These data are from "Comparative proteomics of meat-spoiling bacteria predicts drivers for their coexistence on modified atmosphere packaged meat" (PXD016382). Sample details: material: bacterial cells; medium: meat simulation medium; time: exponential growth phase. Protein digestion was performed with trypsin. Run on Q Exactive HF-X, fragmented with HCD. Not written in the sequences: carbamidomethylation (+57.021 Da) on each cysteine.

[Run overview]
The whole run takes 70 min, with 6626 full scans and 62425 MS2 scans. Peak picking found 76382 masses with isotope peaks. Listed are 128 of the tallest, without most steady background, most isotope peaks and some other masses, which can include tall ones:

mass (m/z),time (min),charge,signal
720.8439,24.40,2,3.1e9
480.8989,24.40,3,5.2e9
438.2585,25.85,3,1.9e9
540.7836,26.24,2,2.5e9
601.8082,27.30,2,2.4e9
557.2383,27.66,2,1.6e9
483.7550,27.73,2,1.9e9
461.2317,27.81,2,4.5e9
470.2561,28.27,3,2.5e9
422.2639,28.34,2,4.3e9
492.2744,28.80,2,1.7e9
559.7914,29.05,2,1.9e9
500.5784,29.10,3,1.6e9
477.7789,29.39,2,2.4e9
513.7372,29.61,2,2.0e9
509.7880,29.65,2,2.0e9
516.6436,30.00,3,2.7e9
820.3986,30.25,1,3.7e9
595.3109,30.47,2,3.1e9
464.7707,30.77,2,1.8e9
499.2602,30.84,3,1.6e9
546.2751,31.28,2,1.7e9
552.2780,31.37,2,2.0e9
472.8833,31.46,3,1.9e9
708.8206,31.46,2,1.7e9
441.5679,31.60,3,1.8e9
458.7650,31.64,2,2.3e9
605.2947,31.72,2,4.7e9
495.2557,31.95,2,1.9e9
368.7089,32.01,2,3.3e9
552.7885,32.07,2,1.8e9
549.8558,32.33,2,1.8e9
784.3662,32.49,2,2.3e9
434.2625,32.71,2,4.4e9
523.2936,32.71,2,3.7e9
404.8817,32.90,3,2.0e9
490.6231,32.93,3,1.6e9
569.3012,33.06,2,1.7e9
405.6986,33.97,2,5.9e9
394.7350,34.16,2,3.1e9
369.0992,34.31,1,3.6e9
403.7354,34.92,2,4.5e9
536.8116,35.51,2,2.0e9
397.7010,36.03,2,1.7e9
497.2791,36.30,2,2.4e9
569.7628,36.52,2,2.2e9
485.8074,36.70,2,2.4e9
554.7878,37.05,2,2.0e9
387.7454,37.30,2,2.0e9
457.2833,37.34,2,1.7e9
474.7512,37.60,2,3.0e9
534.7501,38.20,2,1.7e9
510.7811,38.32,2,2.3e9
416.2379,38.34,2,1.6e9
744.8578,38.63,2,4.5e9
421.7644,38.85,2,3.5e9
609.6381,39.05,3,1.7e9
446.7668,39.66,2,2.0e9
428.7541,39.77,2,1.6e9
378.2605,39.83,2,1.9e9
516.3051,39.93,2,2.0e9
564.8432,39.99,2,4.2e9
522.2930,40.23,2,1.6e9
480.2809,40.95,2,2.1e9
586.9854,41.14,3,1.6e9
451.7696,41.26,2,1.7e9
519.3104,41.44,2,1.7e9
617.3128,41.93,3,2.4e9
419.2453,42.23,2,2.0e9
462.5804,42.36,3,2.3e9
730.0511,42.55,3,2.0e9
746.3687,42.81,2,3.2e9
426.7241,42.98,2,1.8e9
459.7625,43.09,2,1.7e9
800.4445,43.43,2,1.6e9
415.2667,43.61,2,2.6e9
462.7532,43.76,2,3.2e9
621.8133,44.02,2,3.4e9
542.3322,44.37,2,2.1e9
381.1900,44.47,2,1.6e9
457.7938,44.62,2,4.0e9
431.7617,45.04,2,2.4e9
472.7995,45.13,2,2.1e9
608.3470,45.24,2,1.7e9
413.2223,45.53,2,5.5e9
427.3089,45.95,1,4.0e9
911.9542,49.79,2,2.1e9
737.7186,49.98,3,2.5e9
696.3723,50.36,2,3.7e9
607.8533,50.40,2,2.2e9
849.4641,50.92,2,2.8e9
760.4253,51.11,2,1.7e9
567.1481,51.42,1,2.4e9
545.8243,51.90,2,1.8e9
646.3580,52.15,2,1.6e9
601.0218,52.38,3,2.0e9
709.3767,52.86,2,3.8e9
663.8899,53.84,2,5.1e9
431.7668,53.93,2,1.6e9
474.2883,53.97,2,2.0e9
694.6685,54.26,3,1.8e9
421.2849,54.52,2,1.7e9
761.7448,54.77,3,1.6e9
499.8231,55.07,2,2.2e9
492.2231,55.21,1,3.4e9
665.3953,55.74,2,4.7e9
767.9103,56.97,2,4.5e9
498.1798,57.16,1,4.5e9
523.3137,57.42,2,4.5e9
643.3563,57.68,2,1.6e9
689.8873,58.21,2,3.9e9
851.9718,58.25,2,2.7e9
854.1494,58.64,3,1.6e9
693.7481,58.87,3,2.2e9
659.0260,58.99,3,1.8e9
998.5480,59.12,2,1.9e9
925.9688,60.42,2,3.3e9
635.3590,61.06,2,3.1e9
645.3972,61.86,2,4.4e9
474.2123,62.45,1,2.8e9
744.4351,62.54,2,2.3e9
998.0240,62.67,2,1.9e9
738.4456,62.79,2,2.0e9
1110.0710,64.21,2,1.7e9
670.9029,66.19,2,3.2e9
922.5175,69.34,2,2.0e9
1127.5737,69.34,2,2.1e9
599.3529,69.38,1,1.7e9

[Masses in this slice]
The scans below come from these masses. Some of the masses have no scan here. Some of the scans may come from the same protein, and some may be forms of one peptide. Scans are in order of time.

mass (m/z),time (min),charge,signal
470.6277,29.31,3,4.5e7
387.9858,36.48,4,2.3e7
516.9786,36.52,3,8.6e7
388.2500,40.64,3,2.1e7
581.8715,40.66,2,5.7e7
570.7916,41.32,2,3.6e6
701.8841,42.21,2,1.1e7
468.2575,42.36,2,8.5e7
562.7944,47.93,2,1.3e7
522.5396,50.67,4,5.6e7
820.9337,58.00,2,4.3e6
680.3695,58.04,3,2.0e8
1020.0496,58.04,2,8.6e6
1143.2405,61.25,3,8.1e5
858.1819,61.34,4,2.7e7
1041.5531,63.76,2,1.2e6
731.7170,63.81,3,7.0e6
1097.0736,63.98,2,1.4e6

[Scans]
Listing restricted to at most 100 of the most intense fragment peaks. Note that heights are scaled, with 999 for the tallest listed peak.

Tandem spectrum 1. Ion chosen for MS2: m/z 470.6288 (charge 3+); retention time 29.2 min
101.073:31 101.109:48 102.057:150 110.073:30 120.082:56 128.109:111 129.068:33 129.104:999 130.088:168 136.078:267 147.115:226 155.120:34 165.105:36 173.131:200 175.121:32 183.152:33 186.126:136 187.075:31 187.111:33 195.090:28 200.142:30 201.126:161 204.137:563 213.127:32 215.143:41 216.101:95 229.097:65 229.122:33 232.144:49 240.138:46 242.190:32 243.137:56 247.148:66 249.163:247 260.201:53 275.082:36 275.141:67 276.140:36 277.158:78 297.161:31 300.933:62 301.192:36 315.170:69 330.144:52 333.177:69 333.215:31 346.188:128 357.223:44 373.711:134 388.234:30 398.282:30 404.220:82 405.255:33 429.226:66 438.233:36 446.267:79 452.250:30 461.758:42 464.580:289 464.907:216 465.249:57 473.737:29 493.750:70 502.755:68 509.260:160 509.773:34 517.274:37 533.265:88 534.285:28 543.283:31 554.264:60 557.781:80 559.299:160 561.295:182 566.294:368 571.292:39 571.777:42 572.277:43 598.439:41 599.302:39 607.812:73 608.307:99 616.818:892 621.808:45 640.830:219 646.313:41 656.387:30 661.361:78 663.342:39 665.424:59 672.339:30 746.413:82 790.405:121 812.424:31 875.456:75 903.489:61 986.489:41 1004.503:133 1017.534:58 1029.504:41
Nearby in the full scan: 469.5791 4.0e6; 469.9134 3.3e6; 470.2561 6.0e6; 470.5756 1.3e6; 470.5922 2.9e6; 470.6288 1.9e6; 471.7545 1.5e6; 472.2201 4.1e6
Peak assignments: 129.104 -> y1-H2O, 147.115 -> y1, 130.088 -> y1-NH3, 102.057 -> imm. E, 554.264 -> b5-NH3, 260.201 -> y2, 101.109 -> a1, 240.138 -> b2-H2O, 461.758 -> b8-H2O++, 598.439 -> y5, 571.292 -> b5, 242.190 -> y2-H2O, 101.073 -> imm. Q
Shortlist:
1) KEQANIQKPLLK, probability 90%
From: Daptomycin-sensing surface protein LiaX (liaX, A0AAW9JQL8)
Likely interfering peptide: KYIEEGKDLEGK (3+), giving 204.137 -> y2, 405.255 -> b3, 446.267 -> y4, 561.295 -> y5, 663.342 -> b5, 746.413 -> y7, 875.456 -> y8, 1004.503 -> y9

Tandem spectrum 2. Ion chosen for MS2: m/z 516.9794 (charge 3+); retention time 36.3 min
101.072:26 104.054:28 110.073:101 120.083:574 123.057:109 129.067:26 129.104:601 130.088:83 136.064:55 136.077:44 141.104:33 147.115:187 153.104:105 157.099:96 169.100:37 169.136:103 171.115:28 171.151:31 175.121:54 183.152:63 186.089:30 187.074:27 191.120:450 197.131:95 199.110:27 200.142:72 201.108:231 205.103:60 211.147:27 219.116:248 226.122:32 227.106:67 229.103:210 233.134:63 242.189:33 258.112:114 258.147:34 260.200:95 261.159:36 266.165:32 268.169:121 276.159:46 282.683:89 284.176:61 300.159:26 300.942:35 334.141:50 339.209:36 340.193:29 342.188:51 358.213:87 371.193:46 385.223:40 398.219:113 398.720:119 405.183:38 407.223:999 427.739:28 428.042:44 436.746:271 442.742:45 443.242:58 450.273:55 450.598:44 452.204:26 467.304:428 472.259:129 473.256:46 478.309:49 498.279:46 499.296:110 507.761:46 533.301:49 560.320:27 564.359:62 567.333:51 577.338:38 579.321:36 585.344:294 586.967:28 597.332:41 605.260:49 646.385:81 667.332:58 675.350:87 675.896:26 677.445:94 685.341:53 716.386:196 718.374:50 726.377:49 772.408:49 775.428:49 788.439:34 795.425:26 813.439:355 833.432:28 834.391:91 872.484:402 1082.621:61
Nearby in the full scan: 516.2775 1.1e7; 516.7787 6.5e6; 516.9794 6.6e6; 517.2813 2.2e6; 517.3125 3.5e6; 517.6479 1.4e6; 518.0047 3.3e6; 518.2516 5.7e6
Peak assignments: 129.104 -> y1-H2O, 467.304 -> b5, 872.484 -> y7, 436.746 -> y7++, 147.115 -> y1, 268.169 -> int(APV), 677.445 -> b7, 282.683 -> b6++, 130.088 -> y1-NH3, 646.385 -> y5, 200.142 -> b2, 564.359 -> b6, 1082.621 -> y9, 450.273 -> b5-NH3, 478.309 -> int(PVAPI), 726.377 -> int(PEIKEE), 775.428 -> y6, 533.301 -> y4, 276.159 -> y2, 450.598 -> y12+++, 597.332 -> int(PEIKE), 577.338 -> y10++, 339.209 -> int(APVA), 258.147 -> y2-H2O, 340.193 -> int(IPE), 427.739 -> y7-H2O++
Shortlist:
1) KAPVAPIPEIKEEK, probability 99%
From: Daptomycin-sensing surface protein LiaX (liaX, A0AAW9JQL8)
Likely interfering peptide: FAPMLSTHK (2+), giving 219.116 -> b2, 284.176 -> y2, 385.223 -> y3, 472.259 -> y4, 585.344 -> y5, 716.386 -> y6, 813.439 -> y7

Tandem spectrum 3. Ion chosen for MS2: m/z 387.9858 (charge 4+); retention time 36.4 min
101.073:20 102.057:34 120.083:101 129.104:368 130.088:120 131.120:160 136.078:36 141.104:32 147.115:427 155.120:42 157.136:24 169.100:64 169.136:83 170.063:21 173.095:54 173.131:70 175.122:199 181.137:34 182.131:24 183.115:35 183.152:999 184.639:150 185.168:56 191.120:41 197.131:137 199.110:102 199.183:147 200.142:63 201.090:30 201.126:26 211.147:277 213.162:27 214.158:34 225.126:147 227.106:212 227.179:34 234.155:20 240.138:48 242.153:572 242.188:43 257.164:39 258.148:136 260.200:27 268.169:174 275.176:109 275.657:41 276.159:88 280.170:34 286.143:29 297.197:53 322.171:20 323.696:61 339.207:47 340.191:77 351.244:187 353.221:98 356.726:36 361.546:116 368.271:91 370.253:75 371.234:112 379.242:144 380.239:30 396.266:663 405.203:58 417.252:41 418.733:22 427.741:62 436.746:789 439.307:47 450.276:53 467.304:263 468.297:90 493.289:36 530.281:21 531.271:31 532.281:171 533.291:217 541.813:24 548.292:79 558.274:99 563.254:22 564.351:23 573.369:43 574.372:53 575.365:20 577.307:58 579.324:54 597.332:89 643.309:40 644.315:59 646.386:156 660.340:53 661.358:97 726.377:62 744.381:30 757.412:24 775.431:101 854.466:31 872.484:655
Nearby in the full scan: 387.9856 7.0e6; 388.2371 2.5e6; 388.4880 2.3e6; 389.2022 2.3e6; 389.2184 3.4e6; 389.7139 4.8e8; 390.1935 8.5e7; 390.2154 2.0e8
Same neutral mass as scan 2, at another charge and at about the same time. Recurring here: that scan's b2, b5, y1, y2, y5, y6, y7 and y7++.
Peak assignments: 436.746 -> y7++, 396.266 -> b4, 872.484 -> y7, 147.115 -> y1, 129.104 -> y1-H2O, 467.304 -> b5, 268.169 -> int(APV), 646.386 -> y5, 379.242 -> b4-NH3, 258.148 -> y2-H2O, 130.088 -> y1-NH3, 361.546 -> y9+++, 371.234 -> int(EIK), 775.431 -> y6, 353.221 -> int(EIK-H2O), 368.271 -> a4, 597.332 -> int(PEIKE), 276.159 -> y2, 340.191 -> int(IPE), 200.142 -> b2, 427.741 -> y7-H2O++, 726.377 -> int(PEIKEE), 323.696 -> y5++, 405.203 -> y3, 450.276 -> b5-NH3, 297.197 -> b3, 439.307 -> a5, 339.207 -> int(APVA), 493.289 -> y8++, 183.115 -> b2-NH3, 280.170 -> b3-NH3, 102.057 -> imm. E, 854.466 -> y7-H2O, 541.813 -> y9++, 757.412 -> y6-H2O, 182.131 -> b2-H2O, 234.155 -> b5++, 575.365 -> int(PVAPIP)
Shortlist:
1) KAPVAPIPEIKEEK, probability 99%
From: Daptomycin-sensing surface protein LiaX (liaX, A0AAW9JQL8)

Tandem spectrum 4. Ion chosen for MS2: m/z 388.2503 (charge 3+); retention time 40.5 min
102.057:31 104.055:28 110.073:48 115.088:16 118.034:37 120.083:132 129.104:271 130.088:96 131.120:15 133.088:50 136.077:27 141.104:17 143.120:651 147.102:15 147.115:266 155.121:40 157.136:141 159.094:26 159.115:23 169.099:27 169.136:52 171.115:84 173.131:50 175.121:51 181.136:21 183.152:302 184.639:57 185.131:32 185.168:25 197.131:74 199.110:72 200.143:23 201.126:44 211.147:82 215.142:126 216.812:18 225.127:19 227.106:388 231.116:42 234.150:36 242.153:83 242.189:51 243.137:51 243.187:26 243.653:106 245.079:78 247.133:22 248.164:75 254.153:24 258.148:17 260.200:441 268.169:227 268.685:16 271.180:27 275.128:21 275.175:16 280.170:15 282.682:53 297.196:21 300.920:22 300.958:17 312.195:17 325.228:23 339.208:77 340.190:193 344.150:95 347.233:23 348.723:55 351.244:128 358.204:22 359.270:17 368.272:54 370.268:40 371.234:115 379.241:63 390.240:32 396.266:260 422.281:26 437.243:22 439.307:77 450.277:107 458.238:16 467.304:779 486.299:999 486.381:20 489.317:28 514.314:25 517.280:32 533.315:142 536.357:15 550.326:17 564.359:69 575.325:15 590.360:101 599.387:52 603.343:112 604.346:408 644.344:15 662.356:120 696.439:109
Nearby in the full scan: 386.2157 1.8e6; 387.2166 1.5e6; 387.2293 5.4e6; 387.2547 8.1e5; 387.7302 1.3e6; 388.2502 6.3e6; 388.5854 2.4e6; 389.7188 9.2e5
Against scan 3, the neutral mass is about 386.19 Da lighter. Recurring here: scan 3's b2, b3, b4, b5 and y1. Moved by the same mass, divided by the ion's charge: that scan's y5 to 260.200 (y2 here), y7 to 486.299 (y4 here), y7++ to 243.653 (y4++ here), y9++ to 348.723 (y6++ here).
Peak assignments: 486.299 -> y4, 467.304 -> b5, 260.200 -> y2, 129.104 -> y1-H2O, 147.115 -> y1, 396.266 -> b4, 268.169 -> int(APV), 340.190 -> int(IPE), 371.234 -> y3-H2O, 696.439 -> y6, 450.277 -> b5-NH3, 243.653 -> y4++, 130.088 -> y1-NH3, 339.208 -> int(APVA), 439.307 -> a5, 564.359 -> b6, 379.241 -> b4-NH3, 348.723 -> y6++, 368.272 -> a4, 282.682 -> b6++, 599.387 -> y5, 242.189 -> y2-H2O, 102.057 -> imm. E, 200.143 -> b2, 437.243 -> int(PIPE), 297.196 -> b3, 280.170 -> b3-NH3
Shortlist:
1) KAPVAPIPEIK, probability 99%
From: Daptomycin-sensing surface protein LiaX (liaX, A0AAW9JQL8)

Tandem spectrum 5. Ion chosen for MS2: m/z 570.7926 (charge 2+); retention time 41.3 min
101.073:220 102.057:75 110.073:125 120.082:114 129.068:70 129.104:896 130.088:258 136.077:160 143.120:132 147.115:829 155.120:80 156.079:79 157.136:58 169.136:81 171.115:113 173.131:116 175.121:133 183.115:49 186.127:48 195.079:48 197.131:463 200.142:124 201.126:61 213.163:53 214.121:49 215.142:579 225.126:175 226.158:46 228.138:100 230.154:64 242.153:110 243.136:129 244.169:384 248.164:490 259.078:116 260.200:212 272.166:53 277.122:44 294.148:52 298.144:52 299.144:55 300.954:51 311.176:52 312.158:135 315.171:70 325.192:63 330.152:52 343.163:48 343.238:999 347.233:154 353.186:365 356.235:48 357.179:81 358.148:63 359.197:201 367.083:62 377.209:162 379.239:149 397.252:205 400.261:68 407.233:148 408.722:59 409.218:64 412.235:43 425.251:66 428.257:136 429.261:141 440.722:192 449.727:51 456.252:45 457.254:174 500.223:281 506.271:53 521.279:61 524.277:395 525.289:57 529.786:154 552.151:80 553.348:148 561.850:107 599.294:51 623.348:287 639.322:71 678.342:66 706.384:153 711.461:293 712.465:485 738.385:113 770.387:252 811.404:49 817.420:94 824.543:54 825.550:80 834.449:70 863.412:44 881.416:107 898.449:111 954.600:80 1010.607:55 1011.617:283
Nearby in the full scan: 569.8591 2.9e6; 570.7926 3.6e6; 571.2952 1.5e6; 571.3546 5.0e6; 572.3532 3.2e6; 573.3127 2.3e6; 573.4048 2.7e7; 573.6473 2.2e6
Peak assignments: 129.104 -> y1-H2O, 147.115 -> y1, 215.142 -> a2, 248.164 -> y2, 524.277 -> y4, 353.186 -> b3-H2O, 623.348 -> y5, 500.223 -> b4-H2O, 130.088 -> y1-NH3, 770.387 -> y6, 101.073 -> imm. Q, 359.197 -> y3-H2O, 440.722 -> y7-H2O++, 225.126 -> b2-H2O, 377.209 -> y3, 706.384 -> y6-CH4SO, 243.136 -> b2, 120.082 -> imm. F, 898.449 -> y7, 881.416 -> y7-NH3, 102.057 -> a1, 834.449 -> y7-CH4SO, 230.154 -> y2-H2O, 506.271 -> y8++, 599.294 -> b5-H2O, 449.727 -> y7++
Shortlist:
1) ELQM(ox)VFETK, probability 99%
From: Daptomycin-sensing surface protein LiaX (liaX, A0AAW9JQL8)

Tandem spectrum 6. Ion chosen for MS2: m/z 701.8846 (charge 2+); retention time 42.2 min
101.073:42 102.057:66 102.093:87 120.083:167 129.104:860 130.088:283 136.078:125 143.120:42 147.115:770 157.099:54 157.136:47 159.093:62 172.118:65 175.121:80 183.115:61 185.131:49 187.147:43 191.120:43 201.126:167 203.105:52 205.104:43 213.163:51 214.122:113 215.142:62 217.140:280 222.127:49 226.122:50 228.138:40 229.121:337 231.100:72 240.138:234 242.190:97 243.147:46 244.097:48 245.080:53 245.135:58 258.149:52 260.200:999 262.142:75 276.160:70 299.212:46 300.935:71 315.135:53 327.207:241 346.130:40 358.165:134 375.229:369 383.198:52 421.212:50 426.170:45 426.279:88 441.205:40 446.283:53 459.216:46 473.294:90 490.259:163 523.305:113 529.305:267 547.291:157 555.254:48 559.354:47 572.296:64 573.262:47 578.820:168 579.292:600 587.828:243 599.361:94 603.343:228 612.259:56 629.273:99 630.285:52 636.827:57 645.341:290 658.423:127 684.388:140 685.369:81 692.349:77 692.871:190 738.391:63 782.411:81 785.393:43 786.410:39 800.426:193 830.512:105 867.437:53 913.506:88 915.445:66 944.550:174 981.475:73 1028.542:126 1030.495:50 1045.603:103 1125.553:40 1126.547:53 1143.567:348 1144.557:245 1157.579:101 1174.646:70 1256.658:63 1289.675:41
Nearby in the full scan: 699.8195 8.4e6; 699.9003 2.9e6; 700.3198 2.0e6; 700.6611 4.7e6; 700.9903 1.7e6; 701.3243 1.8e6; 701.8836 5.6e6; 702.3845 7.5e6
Peak assignments: 260.200 -> y2, 129.104 -> y1-H2O, 147.115 -> y1, 375.229 -> y3, 1143.567 -> b10, 229.121 -> b2, 645.341 -> y11++, 130.088 -> y1-NH3, 587.828 -> y10++, 603.343 -> y5, 800.426 -> b7, 944.550 -> y8, 578.820 -> y10-H2O++, 201.126 -> a2, 490.259 -> y4, 358.165 -> b3, 1028.542 -> b9, 523.305 -> y9++, 830.512 -> y7, 1045.603 -> y9, 242.190 -> y2-H2O, 913.506 -> b8, 782.411 -> b7-H2O, 231.100 -> int(ET), 1174.646 -> y10, 102.057 -> imm. E, 1256.658 -> b11, 636.827 -> y11-NH3++, 1126.547 -> b10-NH3, 245.080 -> int(DE), 203.105 -> int(ET-CO), 213.163 -> int(VI), 555.254 -> b5-H2O, 573.262 -> b5, 459.216 -> b4, 243.147 -> int(NK), 1289.675 -> y11, 1125.553 -> b10-H2O, 346.130 -> int(DET), 441.205 -> b4-H2O
Shortlist:
1) LDETNKVIDDLK, probability 99%
From: Daptomycin-sensing surface protein LiaX (liaX, A0AAW9JQL8)

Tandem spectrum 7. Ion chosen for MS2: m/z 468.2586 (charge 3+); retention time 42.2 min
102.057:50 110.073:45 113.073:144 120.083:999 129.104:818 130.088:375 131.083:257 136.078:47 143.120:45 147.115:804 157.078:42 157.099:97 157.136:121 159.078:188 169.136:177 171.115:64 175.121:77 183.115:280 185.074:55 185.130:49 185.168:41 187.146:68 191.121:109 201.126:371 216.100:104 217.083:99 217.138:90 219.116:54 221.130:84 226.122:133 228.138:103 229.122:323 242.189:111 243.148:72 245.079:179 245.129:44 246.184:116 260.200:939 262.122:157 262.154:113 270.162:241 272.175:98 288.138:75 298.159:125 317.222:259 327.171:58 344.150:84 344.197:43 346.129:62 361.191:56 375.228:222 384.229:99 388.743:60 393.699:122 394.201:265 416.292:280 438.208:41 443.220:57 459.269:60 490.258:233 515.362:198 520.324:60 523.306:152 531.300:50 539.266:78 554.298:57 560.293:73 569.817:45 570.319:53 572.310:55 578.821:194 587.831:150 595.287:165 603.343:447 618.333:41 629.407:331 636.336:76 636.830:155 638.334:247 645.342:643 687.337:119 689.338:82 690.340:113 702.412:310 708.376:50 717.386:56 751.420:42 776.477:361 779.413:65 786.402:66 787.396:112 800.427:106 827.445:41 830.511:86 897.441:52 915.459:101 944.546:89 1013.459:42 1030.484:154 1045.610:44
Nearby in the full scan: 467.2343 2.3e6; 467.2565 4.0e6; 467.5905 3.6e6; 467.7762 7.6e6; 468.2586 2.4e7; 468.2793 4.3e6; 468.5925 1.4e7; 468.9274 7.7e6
Same neutral mass as scan 6, at another charge and at about the same time. The peaks in common include that scan's y4, y5, y7, y8, y9, y9++, y10++ and y11++.
Peak assignments: 260.200 -> y2, 129.104 -> y1-H2O, 147.115 -> y1, 645.342 -> y11++, 603.343 -> y5, 130.088 -> y1-NH3, 201.126 -> a2, 229.122 -> b2, 702.412 -> y6, 490.258 -> y4, 375.228 -> y3, 578.821 -> y10-H2O++, 636.830 -> y11-NH3++, 523.306 -> y9++, 587.831 -> y10++, 242.189 -> y2-H2O, 800.427 -> b7, 944.546 -> y8, 830.511 -> y7, 344.150 -> int(IDD), 636.336 -> y11-H2O++, 346.129 -> int(DET), 443.220 -> int(VIDD), 102.057 -> imm. E, 1045.610 -> y9, 344.197 -> int(TNK)
Shortlist:
1) LDETNKVIDDLK, probability 99%
From: Daptomycin-sensing surface protein LiaX (liaX, A0AAW9JQL8)

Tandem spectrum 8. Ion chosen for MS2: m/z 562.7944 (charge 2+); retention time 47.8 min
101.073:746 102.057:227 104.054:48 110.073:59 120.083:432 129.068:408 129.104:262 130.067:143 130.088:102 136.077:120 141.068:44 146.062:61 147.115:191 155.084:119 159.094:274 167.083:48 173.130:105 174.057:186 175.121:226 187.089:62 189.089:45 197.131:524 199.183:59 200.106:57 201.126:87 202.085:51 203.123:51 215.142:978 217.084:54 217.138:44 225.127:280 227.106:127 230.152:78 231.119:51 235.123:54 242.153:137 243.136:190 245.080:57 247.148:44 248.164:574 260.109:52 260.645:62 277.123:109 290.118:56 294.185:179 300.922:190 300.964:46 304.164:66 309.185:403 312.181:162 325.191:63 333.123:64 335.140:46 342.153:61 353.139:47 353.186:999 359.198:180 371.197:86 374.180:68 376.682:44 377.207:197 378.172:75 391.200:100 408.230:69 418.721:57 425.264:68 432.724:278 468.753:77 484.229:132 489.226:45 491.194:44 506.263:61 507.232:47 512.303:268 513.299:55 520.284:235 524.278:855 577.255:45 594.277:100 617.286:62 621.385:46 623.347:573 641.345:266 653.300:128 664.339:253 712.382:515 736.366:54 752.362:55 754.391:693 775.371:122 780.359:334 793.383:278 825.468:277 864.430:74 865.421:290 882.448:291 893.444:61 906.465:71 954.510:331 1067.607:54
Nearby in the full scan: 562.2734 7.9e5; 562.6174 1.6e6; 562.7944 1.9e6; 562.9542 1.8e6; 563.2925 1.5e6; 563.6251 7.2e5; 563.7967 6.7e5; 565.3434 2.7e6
Compared with scan 5, the neutral mass is about 16.00 Da lighter. The peaks in common include scan 5's b2, y1, y2, y3, y4 and y5. Moved by the same mass: that scan's y6 to 754.391, y7 to 882.448.
Peak assignments: 353.186 -> b3-H2O, 215.142 -> a2, 524.278 -> y4, 101.073 -> imm. Q, 754.391 -> y6, 248.164 -> y2, 623.347 -> y5, 120.083 -> imm. F, 882.448 -> y7, 865.421 -> y7-NH3, 225.127 -> b2-H2O, 432.724 -> y7-H2O++, 129.104 -> y1-H2O, 102.057 -> a1, 377.207 -> y3, 147.115 -> y1, 243.136 -> b2, 359.198 -> y3-H2O, 312.181 -> y5++, 242.153 -> int(LQ), 484.229 -> b4-H2O, 277.123 -> int(FE), 130.088 -> y1-NH3, 371.197 -> b3, 230.152 -> y2-H2O, 378.172 -> int(FET), 506.263 -> y4-H2O, 260.109 -> int(QM), 203.123 -> int(MV-CO), 231.119 -> int(MV), 104.054 -> imm. M, 507.232 -> int(MVFE), 247.148 -> int(VF)
Shortlist:
1) ELQMVFETK, probability 99%
From: Daptomycin-sensing surface protein LiaX (liaX, A0AAW9JQL8)

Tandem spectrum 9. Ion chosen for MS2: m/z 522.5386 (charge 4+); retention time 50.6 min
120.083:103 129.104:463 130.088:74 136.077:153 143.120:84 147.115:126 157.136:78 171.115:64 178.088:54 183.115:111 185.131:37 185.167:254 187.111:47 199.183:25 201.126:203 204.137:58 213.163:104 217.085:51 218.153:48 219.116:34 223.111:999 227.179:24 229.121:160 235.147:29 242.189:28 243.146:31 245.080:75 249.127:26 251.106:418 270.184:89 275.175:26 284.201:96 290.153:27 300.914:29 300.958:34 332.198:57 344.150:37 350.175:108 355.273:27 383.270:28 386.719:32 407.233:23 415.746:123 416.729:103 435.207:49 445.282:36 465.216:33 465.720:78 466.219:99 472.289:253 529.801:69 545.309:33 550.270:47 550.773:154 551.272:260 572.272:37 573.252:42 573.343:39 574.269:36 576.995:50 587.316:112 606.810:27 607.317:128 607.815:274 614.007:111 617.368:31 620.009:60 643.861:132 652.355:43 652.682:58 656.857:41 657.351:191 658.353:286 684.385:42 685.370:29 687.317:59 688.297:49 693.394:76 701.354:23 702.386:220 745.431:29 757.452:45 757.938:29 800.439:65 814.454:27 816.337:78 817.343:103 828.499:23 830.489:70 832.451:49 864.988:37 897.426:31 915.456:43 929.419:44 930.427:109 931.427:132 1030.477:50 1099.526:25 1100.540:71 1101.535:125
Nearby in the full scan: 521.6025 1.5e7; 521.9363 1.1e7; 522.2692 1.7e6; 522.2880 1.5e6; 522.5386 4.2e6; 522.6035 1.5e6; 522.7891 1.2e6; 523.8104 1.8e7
Peak assignments: 129.104 -> y1-H2O, 658.353 -> y17+++, 472.289 -> y8++, 702.386 -> y6, 201.126 -> a2, 229.121 -> b2, 643.861 -> y11++, 147.115 -> y1, 415.746 -> y7++, 587.316 -> y10++, 693.394 -> y12++, 130.088 -> y1-NH3, 830.489 -> y7, 529.801 -> y9++, 620.009 -> y16+++, 332.198 -> y3, 576.995 -> y15+++, 218.153 -> y2, 684.385 -> y12-H2O++, 573.343 -> y5, 344.150 -> int(IDD), 864.988 -> y15++, 445.282 -> y4, 701.354 -> b6, 407.233 -> y7-NH3++
Shortlist:
1) LDETNKVIDDLKEQINAK with an M+1 precursor, probability 99%
From: Daptomycin-sensing surface protein LiaX (liaX, A0AAW9JQL8)

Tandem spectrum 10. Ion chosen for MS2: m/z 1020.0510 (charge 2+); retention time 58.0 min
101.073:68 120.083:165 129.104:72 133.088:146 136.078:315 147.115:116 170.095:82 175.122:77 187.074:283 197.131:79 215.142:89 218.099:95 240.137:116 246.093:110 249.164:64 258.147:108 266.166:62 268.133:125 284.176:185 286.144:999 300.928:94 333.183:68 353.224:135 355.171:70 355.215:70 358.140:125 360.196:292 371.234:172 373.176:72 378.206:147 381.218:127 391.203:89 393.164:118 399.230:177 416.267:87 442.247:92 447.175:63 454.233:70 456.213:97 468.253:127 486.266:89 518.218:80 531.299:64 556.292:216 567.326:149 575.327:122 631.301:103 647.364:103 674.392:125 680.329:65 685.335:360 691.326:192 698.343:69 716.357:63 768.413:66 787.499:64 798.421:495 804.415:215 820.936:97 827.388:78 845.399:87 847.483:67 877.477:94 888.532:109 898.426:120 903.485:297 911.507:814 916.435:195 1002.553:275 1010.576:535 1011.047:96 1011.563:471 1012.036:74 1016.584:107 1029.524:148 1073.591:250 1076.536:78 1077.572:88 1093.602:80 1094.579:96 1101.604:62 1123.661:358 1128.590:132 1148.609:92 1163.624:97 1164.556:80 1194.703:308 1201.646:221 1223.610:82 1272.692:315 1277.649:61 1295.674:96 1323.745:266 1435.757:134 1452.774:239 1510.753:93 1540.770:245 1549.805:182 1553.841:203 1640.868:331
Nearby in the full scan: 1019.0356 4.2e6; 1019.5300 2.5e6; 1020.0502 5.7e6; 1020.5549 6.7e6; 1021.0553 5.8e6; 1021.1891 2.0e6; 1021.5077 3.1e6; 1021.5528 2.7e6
Peak assignments: 286.144 -> b3, 911.507 -> y8, 1010.576 -> y9, 798.421 -> y7, 685.335 -> y6, 1123.661 -> y10, 1640.868 -> y15, 1194.703 -> y11, 187.074 -> b2, 1323.745 -> y12, 556.292 -> y5, 1553.841 -> y14, 916.435 -> b9, 284.176 -> y2, 399.230 -> b4, 371.234 -> a4, 1029.524 -> b10, 1435.757 -> y13-NH3, 1128.590 -> b11, 381.218 -> b4-H2O, 468.253 -> b5-H2O, 268.133 -> b3-H2O, 898.426 -> b9-H2O, 147.115 -> y1, 258.147 -> a3, 820.936 -> y15++, 1011.047 -> prec-H2O++, 877.477 -> y16++, 442.247 -> y4, 486.266 -> b5, 845.399 -> b8, 827.388 -> b8-H2O, 129.104 -> y1-H2O, 355.215 -> y3, 698.343 -> b7-H2O, 768.413 -> y14-H2O++, 716.357 -> b7, 447.175 -> int(STEE), 266.166 -> y2-H2O
Shortlist:
1) EGVISTEEALVLLENSAHK, probability 99%
From: Daptomycin-sensing surface protein LiaX (liaX, A0AAW9JQL8)

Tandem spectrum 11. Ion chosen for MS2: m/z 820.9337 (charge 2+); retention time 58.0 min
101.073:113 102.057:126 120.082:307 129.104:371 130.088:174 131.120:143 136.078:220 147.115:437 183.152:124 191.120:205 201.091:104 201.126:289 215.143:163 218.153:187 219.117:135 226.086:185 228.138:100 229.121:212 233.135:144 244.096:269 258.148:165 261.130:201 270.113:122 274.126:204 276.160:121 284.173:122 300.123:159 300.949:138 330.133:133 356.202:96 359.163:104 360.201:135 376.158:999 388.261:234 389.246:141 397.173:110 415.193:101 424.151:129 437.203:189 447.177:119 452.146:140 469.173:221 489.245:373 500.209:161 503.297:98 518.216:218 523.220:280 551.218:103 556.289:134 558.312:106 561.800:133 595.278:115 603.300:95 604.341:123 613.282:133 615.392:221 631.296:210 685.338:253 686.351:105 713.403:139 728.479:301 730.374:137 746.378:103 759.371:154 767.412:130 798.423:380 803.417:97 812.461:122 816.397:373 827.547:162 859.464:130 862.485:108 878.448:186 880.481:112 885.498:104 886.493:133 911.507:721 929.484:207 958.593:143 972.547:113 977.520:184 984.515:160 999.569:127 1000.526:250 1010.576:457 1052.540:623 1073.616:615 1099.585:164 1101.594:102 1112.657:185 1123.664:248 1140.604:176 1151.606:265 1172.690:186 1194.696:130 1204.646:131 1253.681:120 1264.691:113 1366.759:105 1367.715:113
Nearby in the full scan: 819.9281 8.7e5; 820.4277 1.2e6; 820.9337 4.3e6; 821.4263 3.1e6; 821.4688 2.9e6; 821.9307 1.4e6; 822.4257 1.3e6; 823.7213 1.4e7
Compared with scan 10, this peptide measures about 398.23 Da lighter. Shared peaks include scan 10's y2, y5, y6, y7, y8, y9, y10 and y11. Shifted by that mass: that scan's b10 to 631.296 (b6 here).
Peak assignments: 911.507 -> y8, 1010.576 -> y9, 147.115 -> y1, 798.423 -> y7, 129.104 -> y1-H2O, 685.338 -> y6, 1123.664 -> y10, 518.216 -> b5, 631.296 -> b6, 130.088 -> y1-NH3, 500.209 -> b5-H2O, 300.123 -> b3-H2O, 730.374 -> b7, 556.289 -> y5, 330.133 -> int(EEA), 613.282 -> b6-H2O, 1194.696 -> y11, 102.057 -> imm. E, 284.173 -> y2, 447.177 -> b4
Shortlist:
1) STEEALVLLENSAHK, probability 90%
From: Daptomycin-sensing surface protein LiaX (liaX, A0AAW9JQL8)

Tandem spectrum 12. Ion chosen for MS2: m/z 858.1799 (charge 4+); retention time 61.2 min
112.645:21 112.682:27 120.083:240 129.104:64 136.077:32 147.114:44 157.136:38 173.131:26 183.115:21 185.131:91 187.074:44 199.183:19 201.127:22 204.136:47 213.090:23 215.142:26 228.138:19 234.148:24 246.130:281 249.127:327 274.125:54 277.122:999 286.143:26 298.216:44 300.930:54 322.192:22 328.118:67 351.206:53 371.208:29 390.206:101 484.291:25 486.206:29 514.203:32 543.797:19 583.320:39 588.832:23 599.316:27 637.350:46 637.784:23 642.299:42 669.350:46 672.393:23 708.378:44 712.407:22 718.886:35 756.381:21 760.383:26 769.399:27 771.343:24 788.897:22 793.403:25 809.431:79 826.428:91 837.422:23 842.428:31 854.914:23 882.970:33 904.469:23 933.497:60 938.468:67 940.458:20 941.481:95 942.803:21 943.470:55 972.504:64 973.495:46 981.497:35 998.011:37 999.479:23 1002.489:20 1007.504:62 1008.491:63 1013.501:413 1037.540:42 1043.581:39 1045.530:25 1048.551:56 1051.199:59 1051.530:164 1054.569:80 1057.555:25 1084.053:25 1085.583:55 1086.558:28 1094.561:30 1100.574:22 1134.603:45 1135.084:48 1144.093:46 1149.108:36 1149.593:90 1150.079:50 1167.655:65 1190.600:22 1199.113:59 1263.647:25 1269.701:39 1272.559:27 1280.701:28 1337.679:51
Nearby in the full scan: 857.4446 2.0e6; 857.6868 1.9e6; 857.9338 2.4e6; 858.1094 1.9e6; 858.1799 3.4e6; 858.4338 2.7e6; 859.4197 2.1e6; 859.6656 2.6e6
Peak assignments: 277.122 -> b2, 1013.501 -> y28+++, 249.127 -> a2, 120.083 -> imm. F, 1051.530 -> y29+++ isotope, 390.206 -> b3, 826.428 -> y16++, 328.118 -> int(PDD), 938.468 -> y9, 129.104 -> y1-H2O, 933.497 -> y18++, 1051.199 -> y29+++, 1199.113 -> y23++, 1048.551 -> y20++, 351.206 -> y3, 1337.679 -> y13, 204.136 -> y2, 669.350 -> y13++, 1134.603 -> y22++, 708.378 -> y7, 147.114 -> y1, 1037.540 -> y10, 642.299 -> int(PDDWK), 583.320 -> y11++, 998.011 -> y19++, 718.886 -> y14++, 882.970 -> y17++, 514.203 -> int(PDDW), 842.428 -> y24+++, 769.399 -> y15++, 173.131 -> int(TV-CO), 760.383 -> y28++++, 215.142 -> int(TL), 1263.647 -> y12-NH3, 1084.053 -> y21++, 771.343 -> int(PDDWKE), 904.469 -> y25+++, 213.090 -> int(PD), 837.422 -> y8, 1190.600 -> y23-NH3++, 201.127 -> int(TV), 942.803 -> y26+++, 183.115 -> int(TV-H2O), 228.138 -> int(LN)
Shortlist:
1) FEIPDDWKETATETLNTVGDKVTEAGTQFGK with an M+2 precursor, probability 99%
From: Daptomycin-sensing surface protein LiaX (liaX, A0AAW9JQL8)

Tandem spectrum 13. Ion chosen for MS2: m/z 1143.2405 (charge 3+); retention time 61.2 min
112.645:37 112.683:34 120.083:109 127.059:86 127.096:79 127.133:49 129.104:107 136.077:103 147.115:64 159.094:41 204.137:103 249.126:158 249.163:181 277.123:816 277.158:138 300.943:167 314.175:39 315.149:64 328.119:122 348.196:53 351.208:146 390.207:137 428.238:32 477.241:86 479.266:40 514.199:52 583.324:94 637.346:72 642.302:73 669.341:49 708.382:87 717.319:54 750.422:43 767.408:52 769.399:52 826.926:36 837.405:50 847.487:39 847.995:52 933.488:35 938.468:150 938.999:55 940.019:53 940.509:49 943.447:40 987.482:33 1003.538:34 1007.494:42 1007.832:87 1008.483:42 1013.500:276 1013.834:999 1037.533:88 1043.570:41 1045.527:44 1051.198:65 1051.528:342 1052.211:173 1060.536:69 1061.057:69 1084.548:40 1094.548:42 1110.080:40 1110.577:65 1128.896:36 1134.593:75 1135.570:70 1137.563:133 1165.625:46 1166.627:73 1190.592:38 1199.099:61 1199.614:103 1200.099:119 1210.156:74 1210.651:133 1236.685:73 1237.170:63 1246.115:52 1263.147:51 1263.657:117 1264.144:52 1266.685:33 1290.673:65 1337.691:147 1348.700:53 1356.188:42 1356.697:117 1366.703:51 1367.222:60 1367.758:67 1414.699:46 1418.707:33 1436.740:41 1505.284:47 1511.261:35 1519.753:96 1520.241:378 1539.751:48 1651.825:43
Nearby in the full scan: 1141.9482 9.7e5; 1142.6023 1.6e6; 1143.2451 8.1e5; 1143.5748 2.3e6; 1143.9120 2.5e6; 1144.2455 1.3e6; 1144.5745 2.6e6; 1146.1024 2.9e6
Peak assignments: 277.123 -> b2, 1013.500 -> b8-H2O, 249.126 -> a2, 938.468 -> y9, 1337.691 -> y13, 351.208 -> y3, 390.207 -> b3, 1137.563 -> prec-NH3+++, 328.119 -> int(PDD), 1356.697 -> y25++ isotope, 1263.657 -> y12-NH3, 120.083 -> imm. F, 129.104 -> y1-H2O, 204.137 -> y2, 1519.753 -> y28++, 583.324 -> y11++, 1037.533 -> y10, 708.382 -> y7, 1134.593 -> y22++, 637.346 -> y6, 1051.198 -> y29+++, 147.115 -> y1, 1199.099 -> y23++, 717.319 -> b6, 769.399 -> y15++, 514.199 -> int(PDDW), 1263.147 -> y24++, 837.405 -> y8, 669.341 -> y13++, 1165.625 -> y11, 1651.825 -> y16, 1356.188 -> y25++, 159.094 -> imm. W, 1436.740 -> y14, 479.266 -> y4, 1190.592 -> y23-NH3++, 933.488 -> y18++, 1511.261 -> y28-NH3++, 987.482 -> b17-H2O++, 1418.707 -> y14-H2O
Shortlist:
1) FEIPDDWKETATETLNTVGDKVTEAGTQFGK, probability 99%
From: Daptomycin-sensing surface protein LiaX (liaX, A0AAW9JQL8)

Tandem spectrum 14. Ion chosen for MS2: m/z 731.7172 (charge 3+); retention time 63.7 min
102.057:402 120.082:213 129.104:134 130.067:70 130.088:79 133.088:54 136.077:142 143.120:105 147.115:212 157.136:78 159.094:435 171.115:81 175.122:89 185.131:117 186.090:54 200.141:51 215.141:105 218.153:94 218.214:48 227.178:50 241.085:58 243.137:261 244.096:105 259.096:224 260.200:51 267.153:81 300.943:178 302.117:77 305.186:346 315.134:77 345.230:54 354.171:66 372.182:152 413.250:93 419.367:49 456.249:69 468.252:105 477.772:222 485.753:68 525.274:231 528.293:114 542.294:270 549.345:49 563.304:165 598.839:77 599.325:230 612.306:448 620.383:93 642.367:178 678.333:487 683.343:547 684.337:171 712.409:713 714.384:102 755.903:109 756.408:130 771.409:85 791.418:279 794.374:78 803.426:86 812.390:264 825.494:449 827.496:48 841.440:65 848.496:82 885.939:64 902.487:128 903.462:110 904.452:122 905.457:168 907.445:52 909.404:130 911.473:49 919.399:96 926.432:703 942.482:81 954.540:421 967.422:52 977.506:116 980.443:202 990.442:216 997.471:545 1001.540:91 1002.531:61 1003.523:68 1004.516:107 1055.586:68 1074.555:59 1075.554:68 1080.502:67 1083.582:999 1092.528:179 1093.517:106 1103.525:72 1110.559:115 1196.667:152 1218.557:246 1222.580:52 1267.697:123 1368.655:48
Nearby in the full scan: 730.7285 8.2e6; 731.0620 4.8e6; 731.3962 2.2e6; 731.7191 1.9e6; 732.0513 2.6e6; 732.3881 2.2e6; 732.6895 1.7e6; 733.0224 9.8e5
Peak assignments: 1083.582 -> b9, 712.409 -> b6, 926.432 -> y9, 683.343 -> y7, 997.471 -> y10, 825.494 -> b7, 612.306 -> y6, 954.540 -> b8, 102.057 -> a1, 305.186 -> y3, 791.418 -> b14++, 542.294 -> b9++, 812.390 -> y8, 243.137 -> int(LE), 525.274 -> y5, 599.325 -> b5, 259.096 -> int(EE), 477.772 -> b8++, 147.115 -> y1, 980.443 -> y10-NH3, 372.182 -> int(LEE), 1196.667 -> b10, 136.077 -> imm. Y, 129.104 -> y1-H2O, 756.408 -> b13++ isotope, 909.404 -> y9-NH3, 1267.697 -> b11, 185.131 -> int(AI), 1110.559 -> y11, 755.903 -> b13++, 1093.517 -> y11-NH3, 215.141 -> int(LE-CO), 244.096 -> int(NE), 468.252 -> y4, 218.153 -> y2, 413.250 -> b7++, 130.088 -> y1-NH3, 157.136 -> int(AI-CO), 794.374 -> y8-H2O, 315.134 -> int(ANE), 598.839 -> b10++, 1055.586 -> a9, 354.171 -> int(LEE-H2O), 241.085 -> int(EE-H2O), 186.090 -> int(AN), 1222.580 -> y12-NH3, 200.141 -> y2-H2O, 227.178 -> int(IL), 1368.655 -> y13
Shortlist:
1) ERLEAILEELANEASGYSAK, probability 95%
From: Daptomycin-sensing surface protein LiaX (liaX, A0AAW9JQL8)

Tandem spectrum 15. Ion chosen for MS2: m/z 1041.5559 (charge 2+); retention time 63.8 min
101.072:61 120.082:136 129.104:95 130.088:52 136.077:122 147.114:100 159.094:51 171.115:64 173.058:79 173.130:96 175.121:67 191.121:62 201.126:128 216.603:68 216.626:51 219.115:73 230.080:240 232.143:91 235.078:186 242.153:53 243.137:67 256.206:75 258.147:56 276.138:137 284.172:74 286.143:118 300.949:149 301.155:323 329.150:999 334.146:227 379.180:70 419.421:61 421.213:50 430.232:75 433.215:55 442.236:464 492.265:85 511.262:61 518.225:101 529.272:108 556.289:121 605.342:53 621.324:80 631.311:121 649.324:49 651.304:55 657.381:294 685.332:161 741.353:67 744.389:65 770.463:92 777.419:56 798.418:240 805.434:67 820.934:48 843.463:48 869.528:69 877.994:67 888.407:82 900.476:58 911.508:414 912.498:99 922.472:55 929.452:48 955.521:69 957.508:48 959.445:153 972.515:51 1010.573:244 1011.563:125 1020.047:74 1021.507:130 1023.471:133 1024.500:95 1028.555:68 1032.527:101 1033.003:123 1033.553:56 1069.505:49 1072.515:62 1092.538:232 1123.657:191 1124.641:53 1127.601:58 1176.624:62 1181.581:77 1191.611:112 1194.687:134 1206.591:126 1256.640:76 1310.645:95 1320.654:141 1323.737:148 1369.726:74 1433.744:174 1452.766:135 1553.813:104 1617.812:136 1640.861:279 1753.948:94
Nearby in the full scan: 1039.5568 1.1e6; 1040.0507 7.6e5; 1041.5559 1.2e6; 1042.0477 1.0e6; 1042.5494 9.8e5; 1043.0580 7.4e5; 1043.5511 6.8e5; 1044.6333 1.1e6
Compared with scan 10, the neutral mass is about 43.01 Da heavier. Recurring here: scan 10's y7, y8, y9, y10, y11, y12, y14 and y15++. Shifted by that mass: that scan's b2 to 230.080, b3 to 329.150, b4 to 442.236, b5 to 529.272, b8 to 888.407.
Peak assignments: 329.150 -> b3, 442.236 -> b4, 911.508 -> y8, 301.155 -> a3, 1640.861 -> b15, 1010.573 -> y9, 798.418 -> y7, 230.080 -> b2, 1123.657 -> y10, 685.332 -> y6, 959.445 -> b9, 1323.737 -> y12, 1452.766 -> y13, 1194.687 -> y11, 201.126 -> int(IS), 556.289 -> y5, 529.272 -> b5, 1553.813 -> y14, 1032.527 -> prec-H2O++, 147.114 -> y1, 173.130 -> int(IS-CO), 129.104 -> y1-H2O, 1753.948 -> y16, 888.407 -> b8, 173.058 -> b1, 284.172 -> y2, 955.521 -> y18++, 243.137 -> int(LE), 741.353 -> b7-H2O, 1072.515 -> b10, 511.262 -> b5-H2O, 777.419 -> y14++, 130.088 -> y1-NH3, 820.934 -> y15++
Shortlist:
1) (carb)-EGVISTEEALVLLENSAHK, probability 90%
From: Daptomycin-sensing surface protein LiaX (liaX, A0AAW9JQL8)

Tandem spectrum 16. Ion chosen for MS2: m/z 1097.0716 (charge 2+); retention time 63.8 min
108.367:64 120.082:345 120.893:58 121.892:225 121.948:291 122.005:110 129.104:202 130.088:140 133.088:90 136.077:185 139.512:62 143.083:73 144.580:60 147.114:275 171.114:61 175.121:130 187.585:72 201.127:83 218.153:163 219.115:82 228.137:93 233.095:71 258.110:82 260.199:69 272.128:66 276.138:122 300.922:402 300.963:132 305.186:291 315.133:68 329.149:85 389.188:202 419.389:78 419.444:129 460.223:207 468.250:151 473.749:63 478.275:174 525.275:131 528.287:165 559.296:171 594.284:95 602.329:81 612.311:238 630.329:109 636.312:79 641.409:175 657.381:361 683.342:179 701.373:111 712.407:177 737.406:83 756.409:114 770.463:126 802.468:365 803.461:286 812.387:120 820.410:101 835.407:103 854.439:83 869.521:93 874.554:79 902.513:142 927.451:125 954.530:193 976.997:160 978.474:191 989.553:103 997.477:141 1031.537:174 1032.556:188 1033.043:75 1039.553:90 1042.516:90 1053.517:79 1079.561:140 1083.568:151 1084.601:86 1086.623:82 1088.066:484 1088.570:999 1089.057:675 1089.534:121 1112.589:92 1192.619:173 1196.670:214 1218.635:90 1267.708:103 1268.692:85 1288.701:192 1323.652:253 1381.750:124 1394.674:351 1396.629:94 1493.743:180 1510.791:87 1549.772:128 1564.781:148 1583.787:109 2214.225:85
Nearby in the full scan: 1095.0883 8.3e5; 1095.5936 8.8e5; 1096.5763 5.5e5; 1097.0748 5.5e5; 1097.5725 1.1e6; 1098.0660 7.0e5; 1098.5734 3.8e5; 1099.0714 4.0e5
Same neutral mass as scan 14, at another charge and at about the same time. Shared peaks include scan 14's y2, y3, y4, y5, y6, y7, y8 and y10.
Peak assignments: 1088.570 -> prec-NH3++, 1088.066 -> prec-H2O++, 305.186 -> y3, 147.114 -> y1, 612.311 -> y6, 1196.670 -> b10, 129.104 -> y1-H2O, 954.530 -> b8, 1032.556 -> y19++, 136.077 -> imm. Y, 683.342 -> y7, 712.407 -> b6, 528.287 -> b4, 218.153 -> y2, 468.250 -> y4, 1083.568 -> b9, 997.477 -> y10, 130.088 -> y1-NH3, 525.275 -> y5, 1381.750 -> b12, 812.387 -> y8, 1267.708 -> b11, 1510.791 -> b13, 854.439 -> b16-H2O++, 201.127 -> y2-NH3, 315.133 -> int(ANE)
Shortlist:
1) ERLEAILEELANEASGYSAK, probability 95%
From: Daptomycin-sensing surface protein LiaX (liaX, A0AAW9JQL8)

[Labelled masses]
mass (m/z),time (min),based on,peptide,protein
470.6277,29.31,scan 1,KEQANIQKPLLK,liaX
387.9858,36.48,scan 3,KAPVAPIPEIKEEK,liaX
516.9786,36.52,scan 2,KAPVAPIPEIKEEK,liaX
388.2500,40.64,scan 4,KAPVAPIPEIK,liaX
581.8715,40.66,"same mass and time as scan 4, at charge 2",KAPVAPIPEIK,liaX
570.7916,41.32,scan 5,ELQM(ox)VFETK,liaX
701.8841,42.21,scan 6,LDETNKVIDDLK,liaX
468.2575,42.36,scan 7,LDETNKVIDDLK,liaX
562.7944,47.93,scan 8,ELQMVFETK,liaX
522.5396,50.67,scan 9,LDETNKVIDDLKEQINAK with an M+1 precursor,liaX
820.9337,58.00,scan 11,STEEALVLLENSAHK,liaX
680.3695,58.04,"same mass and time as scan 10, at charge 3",EGVISTEEALVLLENSAHK,liaX
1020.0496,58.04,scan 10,EGVISTEEALVLLENSAHK,liaX
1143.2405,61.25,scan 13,FEIPDDWKETATETLNTVGDKVTEAGTQFGK,liaX
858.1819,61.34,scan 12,FEIPDDWKETATETLNTVGDKVTEAGTQFGK with an M+2 precursor,liaX
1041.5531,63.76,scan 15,(carb)-EGVISTEEALVLLENSAHK,liaX
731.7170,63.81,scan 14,ERLEAILEELANEASGYSAK,liaX
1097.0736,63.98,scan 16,ERLEAILEELANEASGYSAK,liaX

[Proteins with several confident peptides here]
- Scans 1, 2, 3, 4, 5, 6, 7, 8, 9, 10, 11, 12, 13, 14, 15 and 16: 10 peptides of Daptomycin-sensing surface protein LiaX (liaX, A0AAW9JQL8). These scans cover residues 13-31, 39-64, 93-130, 132-140 and 201-231 of its 528 residues.